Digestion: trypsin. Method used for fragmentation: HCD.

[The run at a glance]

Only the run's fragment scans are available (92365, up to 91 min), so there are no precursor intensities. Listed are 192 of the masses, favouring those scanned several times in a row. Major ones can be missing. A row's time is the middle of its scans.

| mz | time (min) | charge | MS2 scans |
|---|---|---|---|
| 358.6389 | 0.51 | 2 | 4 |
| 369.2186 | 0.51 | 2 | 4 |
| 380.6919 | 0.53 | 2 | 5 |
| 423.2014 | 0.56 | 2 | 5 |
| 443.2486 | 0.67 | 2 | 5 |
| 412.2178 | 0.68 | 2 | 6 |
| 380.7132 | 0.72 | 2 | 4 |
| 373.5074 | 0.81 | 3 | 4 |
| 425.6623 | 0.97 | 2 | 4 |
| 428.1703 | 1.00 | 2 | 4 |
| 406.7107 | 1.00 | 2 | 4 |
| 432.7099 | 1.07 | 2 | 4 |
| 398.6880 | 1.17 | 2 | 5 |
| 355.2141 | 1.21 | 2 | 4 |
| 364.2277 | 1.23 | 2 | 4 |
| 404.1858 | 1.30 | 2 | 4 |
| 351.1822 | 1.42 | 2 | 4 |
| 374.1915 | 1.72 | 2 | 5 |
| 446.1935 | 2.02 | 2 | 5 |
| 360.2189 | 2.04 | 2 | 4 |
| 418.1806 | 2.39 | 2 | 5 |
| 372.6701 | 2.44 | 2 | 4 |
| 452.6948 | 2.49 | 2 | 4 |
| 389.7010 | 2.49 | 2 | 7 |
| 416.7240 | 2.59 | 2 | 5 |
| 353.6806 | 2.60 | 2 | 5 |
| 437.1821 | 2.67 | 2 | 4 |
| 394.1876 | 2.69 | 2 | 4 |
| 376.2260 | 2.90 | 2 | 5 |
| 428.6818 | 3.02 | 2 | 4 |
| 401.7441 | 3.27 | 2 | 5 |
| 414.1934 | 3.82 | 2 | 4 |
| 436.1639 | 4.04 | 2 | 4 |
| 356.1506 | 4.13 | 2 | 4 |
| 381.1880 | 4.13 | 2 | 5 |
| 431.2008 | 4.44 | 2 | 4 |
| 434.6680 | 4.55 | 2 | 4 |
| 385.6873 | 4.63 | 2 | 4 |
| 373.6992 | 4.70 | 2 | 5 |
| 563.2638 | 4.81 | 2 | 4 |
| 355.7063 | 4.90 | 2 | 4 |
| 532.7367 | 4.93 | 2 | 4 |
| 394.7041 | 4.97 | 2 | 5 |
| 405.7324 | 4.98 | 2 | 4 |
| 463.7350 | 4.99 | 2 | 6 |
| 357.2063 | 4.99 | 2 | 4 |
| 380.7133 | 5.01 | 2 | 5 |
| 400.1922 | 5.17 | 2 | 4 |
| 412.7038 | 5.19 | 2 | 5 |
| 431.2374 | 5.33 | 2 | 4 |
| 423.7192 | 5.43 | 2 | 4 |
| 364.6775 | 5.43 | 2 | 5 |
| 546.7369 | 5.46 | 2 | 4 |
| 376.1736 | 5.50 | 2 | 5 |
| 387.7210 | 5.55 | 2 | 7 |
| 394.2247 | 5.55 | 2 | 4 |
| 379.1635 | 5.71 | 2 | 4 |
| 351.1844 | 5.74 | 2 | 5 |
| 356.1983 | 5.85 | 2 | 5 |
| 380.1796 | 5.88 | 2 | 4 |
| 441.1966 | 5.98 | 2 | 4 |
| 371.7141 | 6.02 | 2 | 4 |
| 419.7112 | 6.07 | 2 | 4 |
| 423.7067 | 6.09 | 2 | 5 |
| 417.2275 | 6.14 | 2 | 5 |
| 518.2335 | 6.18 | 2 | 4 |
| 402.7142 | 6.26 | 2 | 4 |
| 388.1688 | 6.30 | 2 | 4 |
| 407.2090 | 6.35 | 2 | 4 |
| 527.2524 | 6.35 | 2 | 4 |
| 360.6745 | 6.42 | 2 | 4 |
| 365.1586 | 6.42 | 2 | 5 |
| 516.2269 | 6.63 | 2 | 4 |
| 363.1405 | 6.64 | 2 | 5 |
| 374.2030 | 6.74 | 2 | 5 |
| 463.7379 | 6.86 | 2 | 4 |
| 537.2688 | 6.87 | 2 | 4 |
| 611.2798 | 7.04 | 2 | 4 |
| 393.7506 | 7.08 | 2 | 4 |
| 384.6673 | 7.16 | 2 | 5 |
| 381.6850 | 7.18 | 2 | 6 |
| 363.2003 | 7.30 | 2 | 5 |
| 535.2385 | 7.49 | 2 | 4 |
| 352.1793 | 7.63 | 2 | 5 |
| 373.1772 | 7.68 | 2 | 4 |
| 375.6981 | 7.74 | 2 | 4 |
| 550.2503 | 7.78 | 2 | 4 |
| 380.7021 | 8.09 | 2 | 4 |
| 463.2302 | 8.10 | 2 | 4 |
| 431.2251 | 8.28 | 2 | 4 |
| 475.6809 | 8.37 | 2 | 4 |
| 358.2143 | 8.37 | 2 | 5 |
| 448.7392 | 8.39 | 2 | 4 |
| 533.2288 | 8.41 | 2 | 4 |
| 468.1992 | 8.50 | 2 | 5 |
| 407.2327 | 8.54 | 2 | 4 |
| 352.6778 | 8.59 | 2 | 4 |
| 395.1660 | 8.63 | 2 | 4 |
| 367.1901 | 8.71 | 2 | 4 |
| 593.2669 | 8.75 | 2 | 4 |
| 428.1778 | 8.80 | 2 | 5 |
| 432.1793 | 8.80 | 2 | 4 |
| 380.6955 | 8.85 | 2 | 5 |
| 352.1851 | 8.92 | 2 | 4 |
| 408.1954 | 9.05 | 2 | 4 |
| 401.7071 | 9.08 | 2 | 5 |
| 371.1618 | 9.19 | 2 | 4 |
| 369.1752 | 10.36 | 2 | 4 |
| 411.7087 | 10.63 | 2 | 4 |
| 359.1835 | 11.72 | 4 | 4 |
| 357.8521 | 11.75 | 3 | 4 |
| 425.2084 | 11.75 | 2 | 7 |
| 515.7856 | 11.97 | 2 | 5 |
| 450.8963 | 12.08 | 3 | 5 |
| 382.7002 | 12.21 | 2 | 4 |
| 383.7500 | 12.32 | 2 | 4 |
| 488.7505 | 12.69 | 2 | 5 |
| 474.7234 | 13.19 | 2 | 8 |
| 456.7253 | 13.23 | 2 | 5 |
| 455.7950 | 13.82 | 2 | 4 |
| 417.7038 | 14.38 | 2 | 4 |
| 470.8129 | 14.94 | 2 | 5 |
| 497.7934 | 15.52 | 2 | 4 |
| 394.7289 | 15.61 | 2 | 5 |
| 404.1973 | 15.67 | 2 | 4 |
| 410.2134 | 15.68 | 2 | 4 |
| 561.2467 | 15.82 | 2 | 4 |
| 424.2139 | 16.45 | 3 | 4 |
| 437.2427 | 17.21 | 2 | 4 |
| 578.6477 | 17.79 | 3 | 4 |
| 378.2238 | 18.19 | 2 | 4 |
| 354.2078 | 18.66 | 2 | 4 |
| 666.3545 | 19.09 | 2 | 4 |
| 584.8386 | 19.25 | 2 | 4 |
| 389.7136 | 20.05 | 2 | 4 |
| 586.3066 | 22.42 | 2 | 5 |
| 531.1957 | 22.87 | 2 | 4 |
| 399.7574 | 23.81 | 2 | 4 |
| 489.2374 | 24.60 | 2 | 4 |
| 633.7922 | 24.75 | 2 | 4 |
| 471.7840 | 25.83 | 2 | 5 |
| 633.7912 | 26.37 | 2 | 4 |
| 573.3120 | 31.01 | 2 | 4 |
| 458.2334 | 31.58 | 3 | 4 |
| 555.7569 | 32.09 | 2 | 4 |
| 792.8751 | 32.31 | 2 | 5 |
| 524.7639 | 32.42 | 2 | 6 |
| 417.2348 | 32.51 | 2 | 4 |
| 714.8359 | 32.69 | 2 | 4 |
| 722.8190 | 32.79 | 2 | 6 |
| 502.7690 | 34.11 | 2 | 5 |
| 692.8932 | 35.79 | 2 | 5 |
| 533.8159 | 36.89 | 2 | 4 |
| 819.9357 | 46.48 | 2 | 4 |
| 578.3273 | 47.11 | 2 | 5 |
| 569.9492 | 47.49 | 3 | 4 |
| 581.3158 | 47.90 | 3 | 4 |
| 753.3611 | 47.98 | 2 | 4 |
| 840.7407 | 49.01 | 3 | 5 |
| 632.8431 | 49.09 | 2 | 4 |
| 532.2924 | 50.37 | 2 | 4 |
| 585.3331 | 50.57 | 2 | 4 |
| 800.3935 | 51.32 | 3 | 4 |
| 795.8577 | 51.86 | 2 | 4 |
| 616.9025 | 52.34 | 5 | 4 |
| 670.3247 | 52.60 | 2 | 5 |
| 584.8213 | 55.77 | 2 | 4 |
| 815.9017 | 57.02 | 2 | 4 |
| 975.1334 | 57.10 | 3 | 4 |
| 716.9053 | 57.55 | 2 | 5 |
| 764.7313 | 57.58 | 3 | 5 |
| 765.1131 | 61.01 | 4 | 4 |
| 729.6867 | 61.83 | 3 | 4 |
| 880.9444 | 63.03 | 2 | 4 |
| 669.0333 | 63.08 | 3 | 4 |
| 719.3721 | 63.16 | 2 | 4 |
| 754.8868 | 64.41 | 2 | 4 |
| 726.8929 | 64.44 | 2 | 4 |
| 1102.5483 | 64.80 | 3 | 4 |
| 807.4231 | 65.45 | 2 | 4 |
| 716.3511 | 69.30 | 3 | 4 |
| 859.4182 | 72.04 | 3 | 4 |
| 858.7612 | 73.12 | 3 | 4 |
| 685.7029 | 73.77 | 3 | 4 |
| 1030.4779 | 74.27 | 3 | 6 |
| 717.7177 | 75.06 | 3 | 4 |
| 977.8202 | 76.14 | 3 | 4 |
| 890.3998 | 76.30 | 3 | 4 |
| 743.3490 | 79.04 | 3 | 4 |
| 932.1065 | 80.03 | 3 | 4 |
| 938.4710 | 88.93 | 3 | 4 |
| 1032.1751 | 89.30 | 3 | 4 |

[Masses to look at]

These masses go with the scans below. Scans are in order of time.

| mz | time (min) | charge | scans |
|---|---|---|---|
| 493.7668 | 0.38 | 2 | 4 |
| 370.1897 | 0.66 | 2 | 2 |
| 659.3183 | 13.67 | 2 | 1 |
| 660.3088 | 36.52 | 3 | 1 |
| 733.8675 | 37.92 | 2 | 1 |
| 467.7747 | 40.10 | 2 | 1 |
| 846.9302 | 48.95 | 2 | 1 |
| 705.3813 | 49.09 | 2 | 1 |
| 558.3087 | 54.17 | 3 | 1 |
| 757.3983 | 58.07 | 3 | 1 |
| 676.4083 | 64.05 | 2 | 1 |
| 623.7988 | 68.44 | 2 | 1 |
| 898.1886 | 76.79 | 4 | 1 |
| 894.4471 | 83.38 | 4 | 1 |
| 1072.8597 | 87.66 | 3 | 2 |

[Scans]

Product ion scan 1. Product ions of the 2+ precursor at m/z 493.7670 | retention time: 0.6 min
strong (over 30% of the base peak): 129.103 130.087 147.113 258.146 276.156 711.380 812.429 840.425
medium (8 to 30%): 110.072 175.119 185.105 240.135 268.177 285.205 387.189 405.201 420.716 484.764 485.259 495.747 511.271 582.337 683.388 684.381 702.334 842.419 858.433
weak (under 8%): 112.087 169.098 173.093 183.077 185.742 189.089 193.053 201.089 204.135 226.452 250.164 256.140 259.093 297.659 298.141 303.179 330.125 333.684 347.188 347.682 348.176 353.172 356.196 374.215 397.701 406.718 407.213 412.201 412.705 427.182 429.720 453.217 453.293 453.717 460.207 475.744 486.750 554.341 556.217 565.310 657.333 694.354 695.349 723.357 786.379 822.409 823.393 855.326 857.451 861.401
Candidate peptides:
* KRPAEEEK 99%
Annotation:
* 112.087 = imm. R-NH3
* 129.103 = y_1-H2O
* 130.087 = y_1-NH3
* 147.113 = y_1
* 169.098 = internal-PA
* 173.093 = internal-AE-CO
* 183.077 = internal-AE-H2O
* 201.089 = internal-AE
* 258.146 = y_2-H2O
* 259.093 = internal-EE
* 268.177 = b_2-NH3
* 276.156 = y_2
* 285.205 = b_2
* 298.141 = internal-PAE
* 347.188 = b_6-H2O++
* 347.682 = b_6-NH3++
* 356.196 = b_6++
* 387.189 = y_3-H2O
* 405.201 = y_3
* 412.201 = b_7-NH3++
* 420.716 = b_7++
* 427.182 = internal-PAEE
* 429.720 = y_7++
* 453.293 = b_4
* 484.764 = precursor-H2O++
* 485.259 = precursor-NH3++
* 554.341 = a_5
* 565.310 = b_5-NH3
* 582.337 = b_5
* 683.388 = a_6
* 694.354 = b_6-NH3
* 702.334 = y_6
* 711.380 = b_6
* 812.429 = a_7
* 822.409 = b_7-H2O
* 823.393 = b_7-NH3
* 840.425 = b_7
* 858.433 = y_7

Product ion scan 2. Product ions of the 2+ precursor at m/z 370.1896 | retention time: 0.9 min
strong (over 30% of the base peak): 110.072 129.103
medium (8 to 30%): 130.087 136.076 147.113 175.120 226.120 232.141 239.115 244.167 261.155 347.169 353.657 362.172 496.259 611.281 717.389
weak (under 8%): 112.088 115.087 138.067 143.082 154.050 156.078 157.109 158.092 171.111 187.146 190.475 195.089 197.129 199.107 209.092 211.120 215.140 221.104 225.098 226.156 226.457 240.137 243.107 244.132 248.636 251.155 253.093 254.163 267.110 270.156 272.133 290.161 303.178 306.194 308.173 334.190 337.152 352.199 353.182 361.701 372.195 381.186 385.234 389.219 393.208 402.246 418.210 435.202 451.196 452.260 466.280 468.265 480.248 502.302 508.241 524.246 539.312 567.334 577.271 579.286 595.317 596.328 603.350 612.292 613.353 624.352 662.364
Candidate peptides:
* TPPPDGR 35%
Annotation:
* 112.088 = imm. R-NH3
* 157.109 = y_1-H2O
* 158.092 = y_1-NH3
* 171.111 = a_2
* 175.120 = y_1
* 199.107 = b_2
* 232.141 = y_2
* 347.169 = y_3
* 480.248 = a_5
* 508.241 = b_5
* 524.246 = y_5-NH3

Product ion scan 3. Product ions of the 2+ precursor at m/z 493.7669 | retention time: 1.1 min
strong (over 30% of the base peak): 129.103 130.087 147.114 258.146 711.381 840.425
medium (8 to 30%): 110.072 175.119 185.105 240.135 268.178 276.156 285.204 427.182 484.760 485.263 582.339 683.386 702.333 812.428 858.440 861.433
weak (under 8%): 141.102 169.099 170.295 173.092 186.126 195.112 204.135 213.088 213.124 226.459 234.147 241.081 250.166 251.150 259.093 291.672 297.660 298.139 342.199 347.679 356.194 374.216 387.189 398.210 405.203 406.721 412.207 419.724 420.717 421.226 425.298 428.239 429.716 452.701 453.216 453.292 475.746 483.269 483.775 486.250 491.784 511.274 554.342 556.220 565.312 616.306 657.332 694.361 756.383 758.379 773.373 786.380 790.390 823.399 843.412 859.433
Same precursor as scan 1. The peaks in common include scan 1's b_7, b_7++, y_1, y_2, y_3, y_6, y_7 and y_7++.
Candidate peptides:
* KRPAEEEK 99%
Annotation:
* 129.103 = y_1-H2O
* 130.087 = y_1-NH3
* 141.102 = internal-PA-CO
* 147.114 = y_1
* 169.099 = internal-PA
* 241.081 = internal-EE-H2O
* 258.146 = y_2-H2O
* 259.093 = internal-EE
* 268.178 = b_2-NH3
* 276.156 = y_2
* 285.204 = b_2
* 291.672 = b_5++
* 298.139 = internal-PAE
* 347.679 = b_6-NH3++
* 356.194 = b_6++
* 387.189 = y_3-H2O
* 405.203 = y_3
* 412.207 = b_7-NH3++
* 420.717 = b_7++
* 425.298 = a_4
* 427.182 = internal-PAEE
* 429.716 = y_7++
* 453.292 = b_4
* 484.760 = precursor-H2O++
* 554.342 = a_5
* 565.312 = b_5-NH3
* 582.339 = b_5
* 683.386 = a_6
* 694.361 = b_6-NH3
* 702.333 = y_6
* 711.381 = b_6
* 812.428 = a_7
* 823.399 = b_7-NH3
* 840.425 = b_7
* 858.440 = y_7

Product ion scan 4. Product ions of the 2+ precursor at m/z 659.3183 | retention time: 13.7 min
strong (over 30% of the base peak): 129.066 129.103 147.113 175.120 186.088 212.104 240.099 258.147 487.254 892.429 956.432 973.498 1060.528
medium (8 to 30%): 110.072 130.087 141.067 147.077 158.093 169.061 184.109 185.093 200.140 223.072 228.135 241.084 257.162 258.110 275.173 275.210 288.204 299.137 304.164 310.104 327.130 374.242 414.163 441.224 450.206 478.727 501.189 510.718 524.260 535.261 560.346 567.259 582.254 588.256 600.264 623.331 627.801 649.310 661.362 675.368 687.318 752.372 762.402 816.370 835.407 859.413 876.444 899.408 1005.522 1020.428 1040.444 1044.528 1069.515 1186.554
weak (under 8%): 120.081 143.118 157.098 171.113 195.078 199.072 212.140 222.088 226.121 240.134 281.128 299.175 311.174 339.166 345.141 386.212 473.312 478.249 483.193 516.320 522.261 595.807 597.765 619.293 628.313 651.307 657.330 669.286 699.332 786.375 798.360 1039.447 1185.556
Candidate peptides:
* EQSPSNDSVVQK 98%
Annotation:
* 129.103 = y_1-H2O
* 130.087 = y_1-NH3
* 147.113 = y_1
* 240.099 = b_2-H2O
* 241.084 = b_2-NH3
* 257.162 = y_2-H2O
* 258.110 = b_2
* 258.147 = y_2-NH3
* 275.173 = y_2
* 281.128 = internal-PSN-H2O
* 299.137 = internal-PSN
* 327.130 = b_3-H2O
* 345.141 = b_3
* 374.242 = y_3
* 414.163 = internal-PSND
* 473.312 = y_4
* 478.249 = y_9-H2O++
* 487.254 = y_9++
* 522.261 = y_10-NH3++
* 560.346 = y_5
* 600.264 = internal-PSNDSV
* 675.368 = y_6
* 859.413 = y_8-NH3
* 876.444 = y_8
* 973.498 = y_9
* 1060.528 = y_10

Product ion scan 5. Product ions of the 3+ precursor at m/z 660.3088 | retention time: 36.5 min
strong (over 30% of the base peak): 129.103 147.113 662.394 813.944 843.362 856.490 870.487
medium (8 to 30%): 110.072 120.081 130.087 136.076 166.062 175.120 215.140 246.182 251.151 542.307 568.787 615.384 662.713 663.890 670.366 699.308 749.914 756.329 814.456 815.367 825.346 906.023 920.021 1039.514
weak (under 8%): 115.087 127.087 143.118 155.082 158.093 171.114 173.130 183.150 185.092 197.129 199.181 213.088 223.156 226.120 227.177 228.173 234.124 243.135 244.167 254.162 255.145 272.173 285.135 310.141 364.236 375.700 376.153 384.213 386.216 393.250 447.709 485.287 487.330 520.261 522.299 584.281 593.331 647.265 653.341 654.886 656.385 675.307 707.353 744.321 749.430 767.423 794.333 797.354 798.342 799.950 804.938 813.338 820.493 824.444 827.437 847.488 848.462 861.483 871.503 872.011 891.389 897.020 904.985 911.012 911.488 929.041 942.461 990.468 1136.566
Candidate peptides:
* RPTNDDGSPPDYAAEFVK 99%
Annotation:
* 120.081 = imm. F
* 129.103 = y_1-H2O
* 130.087 = y_1-NH3
* 136.076 = imm. Y
* 147.113 = y_1
* 197.129 = y_3++
* 228.173 = y_2-H2O
* 246.182 = y_2
* 254.162 = b_2
* 310.141 = internal-PPD
* 376.153 = internal-PDY
* 393.250 = y_3
* 520.261 = y_9++
* 522.299 = y_4
* 568.787 = y_10++
* 584.281 = b_5
* 593.331 = y_5
* 647.265 = internal-PDYAAE
* 699.308 = b_6
* 756.329 = b_7
* 815.367 = a_8
* 825.346 = b_8-H2O
* 827.437 = y_7
* 843.362 = b_8
* 942.461 = y_8
* 1039.514 = y_9
* 1136.566 = y_10

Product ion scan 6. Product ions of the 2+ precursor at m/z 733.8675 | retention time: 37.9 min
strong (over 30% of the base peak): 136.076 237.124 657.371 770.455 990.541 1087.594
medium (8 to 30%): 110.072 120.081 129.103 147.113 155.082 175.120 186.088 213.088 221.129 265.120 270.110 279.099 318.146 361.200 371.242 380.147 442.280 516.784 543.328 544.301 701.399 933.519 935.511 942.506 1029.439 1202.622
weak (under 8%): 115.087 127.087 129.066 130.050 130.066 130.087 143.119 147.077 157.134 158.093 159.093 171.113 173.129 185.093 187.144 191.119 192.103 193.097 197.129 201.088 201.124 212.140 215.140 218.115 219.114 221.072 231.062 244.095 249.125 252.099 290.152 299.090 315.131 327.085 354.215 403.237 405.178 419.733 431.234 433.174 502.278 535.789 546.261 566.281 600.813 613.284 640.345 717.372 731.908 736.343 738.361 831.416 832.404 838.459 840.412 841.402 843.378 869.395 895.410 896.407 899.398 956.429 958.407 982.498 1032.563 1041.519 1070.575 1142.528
Candidate peptides:
* TYDPGYLNTAPVR 99%
Annotation:
* 127.087 = internal-PG-CO
* 136.076 = imm. Y
* 155.082 = internal-PG
* 158.093 = y_1-NH3
* 175.120 = y_1
* 185.093 = internal-DP-CO
* 197.129 = internal-PV
* 213.088 = internal-DP
* 237.124 = a_2
* 265.120 = b_2
* 270.110 = internal-DPG
* 279.099 = internal-YD
* 318.146 = internal-PGY
* 354.215 = y_3-NH3
* 371.242 = y_3
* 380.147 = b_3
* 431.234 = internal-PGYL
* 433.174 = internal-YDPG
* 442.280 = y_4
* 535.789 = y_10-NH3++
* 543.328 = y_5
* 544.301 = y_10++
* 640.345 = y_6-NH3
* 657.371 = y_6
* 770.455 = y_7
* 933.519 = y_8
* 990.541 = y_9
* 1070.575 = y_10-NH3
* 1087.594 = y_10
* 1202.622 = y_11

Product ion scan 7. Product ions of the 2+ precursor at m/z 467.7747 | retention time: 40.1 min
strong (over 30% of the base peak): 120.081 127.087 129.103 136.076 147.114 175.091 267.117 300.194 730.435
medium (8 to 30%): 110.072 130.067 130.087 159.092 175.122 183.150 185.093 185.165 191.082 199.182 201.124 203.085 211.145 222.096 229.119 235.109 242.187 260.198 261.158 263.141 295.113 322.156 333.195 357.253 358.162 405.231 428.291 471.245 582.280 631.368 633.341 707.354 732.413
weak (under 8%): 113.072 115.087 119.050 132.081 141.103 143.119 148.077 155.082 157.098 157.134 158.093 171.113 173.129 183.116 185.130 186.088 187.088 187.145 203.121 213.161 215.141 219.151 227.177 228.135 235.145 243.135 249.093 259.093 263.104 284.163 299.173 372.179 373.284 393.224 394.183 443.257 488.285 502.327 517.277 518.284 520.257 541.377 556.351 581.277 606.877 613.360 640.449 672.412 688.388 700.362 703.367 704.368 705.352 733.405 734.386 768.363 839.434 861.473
Candidate peptides:
* MYVLKPIA 65%
Annotation:
* 136.076 = imm. Y
* 185.130 = y_2-H2O
* 267.117 = a_2
* 295.113 = b_2
* 300.194 = y_3
* 394.183 = b_3
* 428.291 = y_4
* 541.377 = y_5
* 640.449 = y_6
* 732.413 = b_6

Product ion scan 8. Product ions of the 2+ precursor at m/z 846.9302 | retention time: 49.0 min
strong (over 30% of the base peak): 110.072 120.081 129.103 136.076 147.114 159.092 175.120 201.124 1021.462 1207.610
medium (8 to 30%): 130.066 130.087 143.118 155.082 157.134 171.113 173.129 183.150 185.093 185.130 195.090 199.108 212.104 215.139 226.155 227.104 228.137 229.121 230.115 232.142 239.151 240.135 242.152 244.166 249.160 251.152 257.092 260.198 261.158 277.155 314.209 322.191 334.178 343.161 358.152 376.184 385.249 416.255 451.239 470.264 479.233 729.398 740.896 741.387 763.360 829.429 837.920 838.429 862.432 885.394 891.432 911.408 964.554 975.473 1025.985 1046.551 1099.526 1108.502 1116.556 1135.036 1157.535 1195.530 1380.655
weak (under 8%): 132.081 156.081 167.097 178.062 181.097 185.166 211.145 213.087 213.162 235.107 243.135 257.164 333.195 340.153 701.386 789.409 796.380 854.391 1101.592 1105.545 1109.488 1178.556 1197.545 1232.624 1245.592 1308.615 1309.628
Candidate peptides:
* QTQKPDMSGLAEFLK 35%
Annotation:
* 120.081 = imm. F
* 129.103 = y_1-H2O
* 130.087 = y_1-NH3
* 147.114 = y_1
* 212.104 = b_2-H2O
* 213.087 = b_2-NH3
* 230.115 = b_2
* 260.198 = y_2
* 837.920 = precursor-H2O++
* 838.429 = precursor-NH3++
* 1207.610 = y_11

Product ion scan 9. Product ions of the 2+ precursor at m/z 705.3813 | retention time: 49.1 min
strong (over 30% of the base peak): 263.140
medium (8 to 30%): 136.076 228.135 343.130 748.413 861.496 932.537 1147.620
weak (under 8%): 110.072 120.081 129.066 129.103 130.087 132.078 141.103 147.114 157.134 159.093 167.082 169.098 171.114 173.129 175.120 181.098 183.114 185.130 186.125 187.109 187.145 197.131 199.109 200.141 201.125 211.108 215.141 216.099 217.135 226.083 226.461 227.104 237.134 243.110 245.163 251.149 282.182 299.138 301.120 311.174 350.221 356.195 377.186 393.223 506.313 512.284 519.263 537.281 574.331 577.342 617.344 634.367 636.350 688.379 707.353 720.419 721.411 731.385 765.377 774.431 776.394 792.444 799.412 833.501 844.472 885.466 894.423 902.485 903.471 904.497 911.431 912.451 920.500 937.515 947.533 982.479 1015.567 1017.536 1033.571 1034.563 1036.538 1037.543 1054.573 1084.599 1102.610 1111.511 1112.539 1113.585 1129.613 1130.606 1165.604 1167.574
Candidate peptides:
* LNQGVVHLATNPF 99%
Annotation:
* 110.072 = imm. H
* 120.081 = imm. F
* 157.134 = internal-LA-CO
* 185.130 = internal-LA
* 200.141 = a_2
* 211.108 = b_2-NH3
* 216.099 = internal-TN
* 228.135 = b_2
* 237.134 = internal-VH
* 243.110 = internal-NQ
* 251.149 = internal-HL
* 263.140 = y_2
* 350.221 = internal-VHL
* 356.195 = b_3
* 377.186 = y_3
* 393.223 = internal-GVVH
* 512.284 = b_5
* 720.419 = a_7
* 731.385 = b_7-NH3
* 748.413 = b_7
* 799.412 = y_7
* 833.501 = a_8
* 844.472 = b_8-NH3
* 861.496 = b_8
* 932.537 = b_9
* 1015.567 = b_10-H2O
* 1037.543 = y_10-NH3
* 1054.573 = y_10
* 1129.613 = b_11-H2O
* 1130.606 = b_11-NH3
* 1147.620 = b_11
* 1165.604 = y_11-NH3

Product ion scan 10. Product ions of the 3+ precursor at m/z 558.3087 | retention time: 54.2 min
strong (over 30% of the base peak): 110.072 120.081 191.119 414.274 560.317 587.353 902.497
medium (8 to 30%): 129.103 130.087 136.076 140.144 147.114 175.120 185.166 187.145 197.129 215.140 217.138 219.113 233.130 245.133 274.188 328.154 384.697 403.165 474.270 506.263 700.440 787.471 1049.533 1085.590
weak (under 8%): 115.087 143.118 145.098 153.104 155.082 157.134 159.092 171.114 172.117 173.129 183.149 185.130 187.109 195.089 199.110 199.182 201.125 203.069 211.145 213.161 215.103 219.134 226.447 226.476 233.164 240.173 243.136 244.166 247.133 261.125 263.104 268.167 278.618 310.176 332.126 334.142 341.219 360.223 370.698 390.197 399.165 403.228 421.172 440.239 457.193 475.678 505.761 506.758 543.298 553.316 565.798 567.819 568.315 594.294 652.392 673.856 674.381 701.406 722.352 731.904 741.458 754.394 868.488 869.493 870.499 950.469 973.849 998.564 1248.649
Candidate peptides:
* ITIPYSGAFAVIQHR 99%
Annotation:
* 110.072 = imm. H
* 120.081 = imm. F
* 136.076 = imm. Y
* 175.120 = y_1
* 187.145 = a_2
* 197.129 = b_2-H2O
* 215.140 = b_2
* 341.219 = internal-VIQ
* 440.239 = y_3
* 543.298 = y_10++
* 652.392 = y_5
* 870.499 = y_7
* 998.564 = y_9
* 1085.590 = y_10
* 1248.649 = y_11

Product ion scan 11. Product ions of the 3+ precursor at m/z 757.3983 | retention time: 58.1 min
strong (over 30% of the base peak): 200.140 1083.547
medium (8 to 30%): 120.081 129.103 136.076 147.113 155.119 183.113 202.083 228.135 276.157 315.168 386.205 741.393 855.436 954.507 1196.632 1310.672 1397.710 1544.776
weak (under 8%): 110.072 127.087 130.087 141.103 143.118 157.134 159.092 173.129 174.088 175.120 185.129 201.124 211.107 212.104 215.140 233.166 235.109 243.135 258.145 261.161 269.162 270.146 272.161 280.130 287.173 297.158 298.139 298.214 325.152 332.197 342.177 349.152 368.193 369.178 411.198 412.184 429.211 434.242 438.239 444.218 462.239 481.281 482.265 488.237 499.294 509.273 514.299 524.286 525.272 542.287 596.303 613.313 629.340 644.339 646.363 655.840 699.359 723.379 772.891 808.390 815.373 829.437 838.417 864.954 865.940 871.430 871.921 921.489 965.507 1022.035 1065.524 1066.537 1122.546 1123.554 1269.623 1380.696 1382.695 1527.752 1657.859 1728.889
Candidate peptides:
* NINSLALFSNIEVNPRPDEK 99%
Annotation:
* 120.081 = imm. F
* 129.103 = y_1-H2O
* 130.087 = y_1-NH3
* 147.113 = y_1
* 157.134 = internal-LA-CO
* 173.129 = internal-SL-CO
* 174.088 = internal-NS-CO
* 183.113 = internal-SL-H2O
* 185.129 = internal-LA
* 200.140 = a_2
* 201.124 = internal-SL
* 202.083 = internal-NS
* 211.107 = b_2-NH3
* 212.104 = internal-NP
* 215.140 = internal-IE-CO
* 228.135 = b_2
* 233.166 = internal-LF-CO
* 235.109 = internal-FS
* 243.135 = internal-IE
* 258.145 = y_2-H2O
* 261.161 = internal-LF
* 272.161 = internal-SLA
* 276.157 = y_2
* 297.158 = internal-INS-H2O
* 298.214 = internal-LAL
* 315.168 = internal-INS
* 325.152 = b_3-NH3
* 332.197 = internal-ALF
* 342.177 = b_3
* 349.152 = internal-FSN
* 386.205 = internal-NSLA
* 411.198 = b_4-H2O
* 412.184 = b_4-NH3
* 429.211 = b_4
* 462.239 = internal-LFSN
* 488.237 = y_4
* 524.286 = b_5-H2O
* 525.272 = b_5-NH3
* 596.303 = b_6-NH3
* 644.339 = y_5
* 655.840 = y_11++
* 699.359 = y_12++
* 723.379 = y_6-H2O
* 741.393 = y_6
* 772.891 = y_13++
* 829.437 = y_14++
* 838.417 = y_7-NH3
* 855.436 = y_7
* 864.954 = y_15++
* 921.489 = y_16++
* 954.507 = y_8
* 1022.035 = y_18++
* 1083.547 = y_9
* 1196.632 = y_10
* 1310.672 = y_11
* 1397.710 = y_12
* 1527.752 = y_13-NH3
* 1544.776 = y_13
* 1657.859 = y_14
* 1728.889 = y_15

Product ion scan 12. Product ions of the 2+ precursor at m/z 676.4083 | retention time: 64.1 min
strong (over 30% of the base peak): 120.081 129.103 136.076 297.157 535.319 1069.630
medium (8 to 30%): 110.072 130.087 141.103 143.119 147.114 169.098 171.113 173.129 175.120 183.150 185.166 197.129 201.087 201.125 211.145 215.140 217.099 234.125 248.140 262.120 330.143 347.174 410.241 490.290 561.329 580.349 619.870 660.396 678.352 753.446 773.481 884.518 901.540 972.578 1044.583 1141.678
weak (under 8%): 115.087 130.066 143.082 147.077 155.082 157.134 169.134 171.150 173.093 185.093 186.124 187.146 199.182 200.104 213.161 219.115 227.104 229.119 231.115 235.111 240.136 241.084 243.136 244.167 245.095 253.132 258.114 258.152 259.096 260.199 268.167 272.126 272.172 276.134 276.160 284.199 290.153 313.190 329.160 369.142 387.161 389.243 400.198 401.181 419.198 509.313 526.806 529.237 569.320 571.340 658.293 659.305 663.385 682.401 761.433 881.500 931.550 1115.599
Candidate peptides:
* LPPLGLNIYVPR 75%
Annotation:
* 136.076 = imm. Y
* 175.120 = y_1
* 183.150 = a_2
* 211.145 = b_2
* 272.172 = y_2
* 571.340 = y_10++
* 619.870 = y_11++
* 761.433 = y_6
* 931.550 = y_8
* 1141.678 = y_10

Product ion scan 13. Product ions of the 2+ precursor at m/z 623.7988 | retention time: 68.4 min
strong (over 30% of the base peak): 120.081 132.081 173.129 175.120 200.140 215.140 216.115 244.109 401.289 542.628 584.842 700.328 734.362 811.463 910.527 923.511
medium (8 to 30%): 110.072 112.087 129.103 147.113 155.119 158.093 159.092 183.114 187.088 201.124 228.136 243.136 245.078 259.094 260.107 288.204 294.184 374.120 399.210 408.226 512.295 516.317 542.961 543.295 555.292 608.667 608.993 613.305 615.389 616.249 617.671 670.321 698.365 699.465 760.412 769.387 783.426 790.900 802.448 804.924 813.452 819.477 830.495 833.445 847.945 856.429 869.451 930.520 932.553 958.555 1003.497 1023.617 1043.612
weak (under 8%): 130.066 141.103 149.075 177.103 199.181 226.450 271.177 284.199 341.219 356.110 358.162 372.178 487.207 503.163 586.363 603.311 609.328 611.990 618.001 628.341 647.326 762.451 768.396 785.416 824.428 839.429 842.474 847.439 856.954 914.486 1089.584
Candidate peptides:
* GWFSVDFNFK 99%
Annotation:
* 120.081 = imm. F
* 129.103 = y_1-H2O
* 147.113 = y_1
* 159.092 = imm. W
* 216.115 = a_2
* 244.109 = b_2
* 294.184 = y_2
* 408.226 = y_3
* 555.292 = y_4
* 670.321 = y_5
* 769.387 = y_6
* 856.429 = y_7
* 1003.497 = y_8

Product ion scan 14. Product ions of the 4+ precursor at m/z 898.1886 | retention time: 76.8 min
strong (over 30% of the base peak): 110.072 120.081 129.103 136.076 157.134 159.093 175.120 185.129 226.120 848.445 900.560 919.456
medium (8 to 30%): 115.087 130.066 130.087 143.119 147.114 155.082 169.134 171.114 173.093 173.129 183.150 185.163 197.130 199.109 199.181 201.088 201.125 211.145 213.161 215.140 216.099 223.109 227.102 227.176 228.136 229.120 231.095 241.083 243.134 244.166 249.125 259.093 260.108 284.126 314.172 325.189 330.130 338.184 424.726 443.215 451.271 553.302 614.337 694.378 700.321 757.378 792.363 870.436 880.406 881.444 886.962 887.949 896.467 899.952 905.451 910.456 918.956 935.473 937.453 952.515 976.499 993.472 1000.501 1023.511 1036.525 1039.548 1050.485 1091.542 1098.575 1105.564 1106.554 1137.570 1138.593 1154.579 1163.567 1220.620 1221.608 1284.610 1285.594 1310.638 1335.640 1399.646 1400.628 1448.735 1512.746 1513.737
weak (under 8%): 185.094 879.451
Candidate peptides:
* LAEEFGPEWAMQHIIPQVLDM[+15.9949]TTSPHYLYR via the M+1 peak 98%
Annotation:
* 110.072 = imm. H
* 120.081 = imm. F
* 136.076 = imm. Y
* 157.134 = a_2
* 159.093 = imm. W
* 175.120 = y_1
* 185.129 = b_2
* 284.126 = internal-GPE
* 314.172 = b_3
* 325.189 = internal-PQV
* 330.130 = internal-AEE
* 338.184 = y_2
* 424.726 = y_6++
* 443.215 = b_4
* 451.271 = y_3
* 553.302 = internal-PQVLD
* 614.337 = y_4
* 700.321 = y_11++
* 848.445 = y_6
* 870.436 = y_14++
* 886.962 = y_15-CH4SO++
* 918.956 = y_15++
* 919.456 = y_15++ isotope
* 935.473 = y_7
* 1000.501 = y_25+++
* 1036.525 = y_8
* 1137.570 = y_9
* 1221.608 = y_20-NH3++
* 1284.610 = y_10
* 1335.640 = y_11-CH4SO
* 1399.646 = y_11

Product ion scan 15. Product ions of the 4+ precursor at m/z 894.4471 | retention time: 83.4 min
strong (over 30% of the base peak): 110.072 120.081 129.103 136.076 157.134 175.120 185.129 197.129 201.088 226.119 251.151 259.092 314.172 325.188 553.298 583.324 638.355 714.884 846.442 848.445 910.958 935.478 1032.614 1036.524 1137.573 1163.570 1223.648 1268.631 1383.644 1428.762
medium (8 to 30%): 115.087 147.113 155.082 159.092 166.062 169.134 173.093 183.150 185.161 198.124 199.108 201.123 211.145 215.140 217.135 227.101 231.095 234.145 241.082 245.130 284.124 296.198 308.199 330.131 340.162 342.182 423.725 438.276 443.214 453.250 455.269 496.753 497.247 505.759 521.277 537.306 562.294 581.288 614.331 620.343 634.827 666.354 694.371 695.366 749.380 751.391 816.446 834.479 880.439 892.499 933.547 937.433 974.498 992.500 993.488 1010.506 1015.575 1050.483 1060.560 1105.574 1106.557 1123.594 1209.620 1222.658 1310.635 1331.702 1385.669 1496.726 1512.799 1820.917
Candidate peptides:
* LAEEFGPEWAMQHIIPQVLDMTTSPHYLYR via the M+2 peak 90%
Annotation:
* 110.072 = imm. H
* 120.081 = imm. F
* 136.076 = imm. Y
* 157.134 = a_2
* 159.092 = imm. W
* 175.120 = y_1
* 185.129 = b_2
* 284.124 = internal-GPE
* 314.172 = b_3
* 325.188 = internal-PQV
* 330.131 = internal-AEE
* 438.276 = internal-IPQV
* 443.214 = b_4
* 553.298 = internal-PQVLD
* 614.331 = y_4
* 751.391 = y_5
* 848.445 = y_6
* 910.958 = y_15++
* 935.478 = y_7
* 1036.524 = y_8
* 1137.573 = y_9
* 1310.635 = b_23-H2O++
* 1383.644 = y_11
* 1496.726 = y_12
* 1820.917 = y_15

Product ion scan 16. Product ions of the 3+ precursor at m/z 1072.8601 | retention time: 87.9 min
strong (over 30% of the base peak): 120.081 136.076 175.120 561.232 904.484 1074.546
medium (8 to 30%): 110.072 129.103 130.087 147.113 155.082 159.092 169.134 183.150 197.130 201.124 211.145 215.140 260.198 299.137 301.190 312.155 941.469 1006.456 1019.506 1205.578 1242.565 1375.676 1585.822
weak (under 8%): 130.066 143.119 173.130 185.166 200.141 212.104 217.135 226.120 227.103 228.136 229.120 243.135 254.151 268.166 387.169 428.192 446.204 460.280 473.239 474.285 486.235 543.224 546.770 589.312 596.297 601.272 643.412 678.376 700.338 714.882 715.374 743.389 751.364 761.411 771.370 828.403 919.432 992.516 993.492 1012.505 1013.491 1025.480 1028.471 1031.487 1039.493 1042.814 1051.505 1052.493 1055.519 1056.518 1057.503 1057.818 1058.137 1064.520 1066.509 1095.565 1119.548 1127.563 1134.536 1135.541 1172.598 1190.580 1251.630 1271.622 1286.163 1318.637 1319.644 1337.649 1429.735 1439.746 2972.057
Candidate peptides:
* LTGHGHFVQDVVLSSDGQFALSGSWDGELR via the M+2 peak 85%
Annotation:
* 110.072 = imm. H
* 120.081 = imm. F
* 159.092 = imm. W
* 175.120 = y_1
* 197.130 = b_2-H2O
* 215.140 = b_2
* 229.120 = y_4-NH3++
* 254.151 = b_3-H2O
* 546.770 = b_10++
* 596.297 = b_11++
* 919.432 = y_8
* 1006.456 = y_9
* 1012.505 = y_19++
* 1039.493 = b_20-H2O++
* 1066.509 = precursor-NH3+++
* 1119.548 = y_10
* 1190.580 = y_11
* 1319.644 = y_12-H2O
* 1337.649 = y_12

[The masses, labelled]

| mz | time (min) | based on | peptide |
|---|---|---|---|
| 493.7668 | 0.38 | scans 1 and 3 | KRPAEEEK |
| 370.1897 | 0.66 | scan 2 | TPPPDGR (only a guess) |
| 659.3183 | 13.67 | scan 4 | EQSPSNDSVVQK |
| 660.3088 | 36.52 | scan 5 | RPTNDDGSPPDYAAEFVK |
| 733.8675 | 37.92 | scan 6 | TYDPGYLNTAPVR |
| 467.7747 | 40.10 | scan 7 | MYVLKPIA (uncertain) |
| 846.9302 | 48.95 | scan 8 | QTQKPDMSGLAEFLK (only a guess) |
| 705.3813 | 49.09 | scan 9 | LNQGVVHLATNPF |
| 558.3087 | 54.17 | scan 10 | ITIPYSGAFAVIQHR |
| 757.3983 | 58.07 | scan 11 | NINSLALFSNIEVNPRPDEK |
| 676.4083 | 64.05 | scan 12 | LPPLGLNIYVPR (uncertain) |
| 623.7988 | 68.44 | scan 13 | GWFSVDFNFK |
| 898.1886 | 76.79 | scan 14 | LAEEFGPEWAMQHIIPQVLDM[+15.9949]TTSPHYLYR via the M+1 peak |
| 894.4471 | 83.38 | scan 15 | LAEEFGPEWAMQHIIPQVLDMTTSPHYLYR via the M+2 peak |
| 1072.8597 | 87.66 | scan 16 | LTGHGHFVQDVVLSSDGQFALSGSWDGELR via the M+2 peak |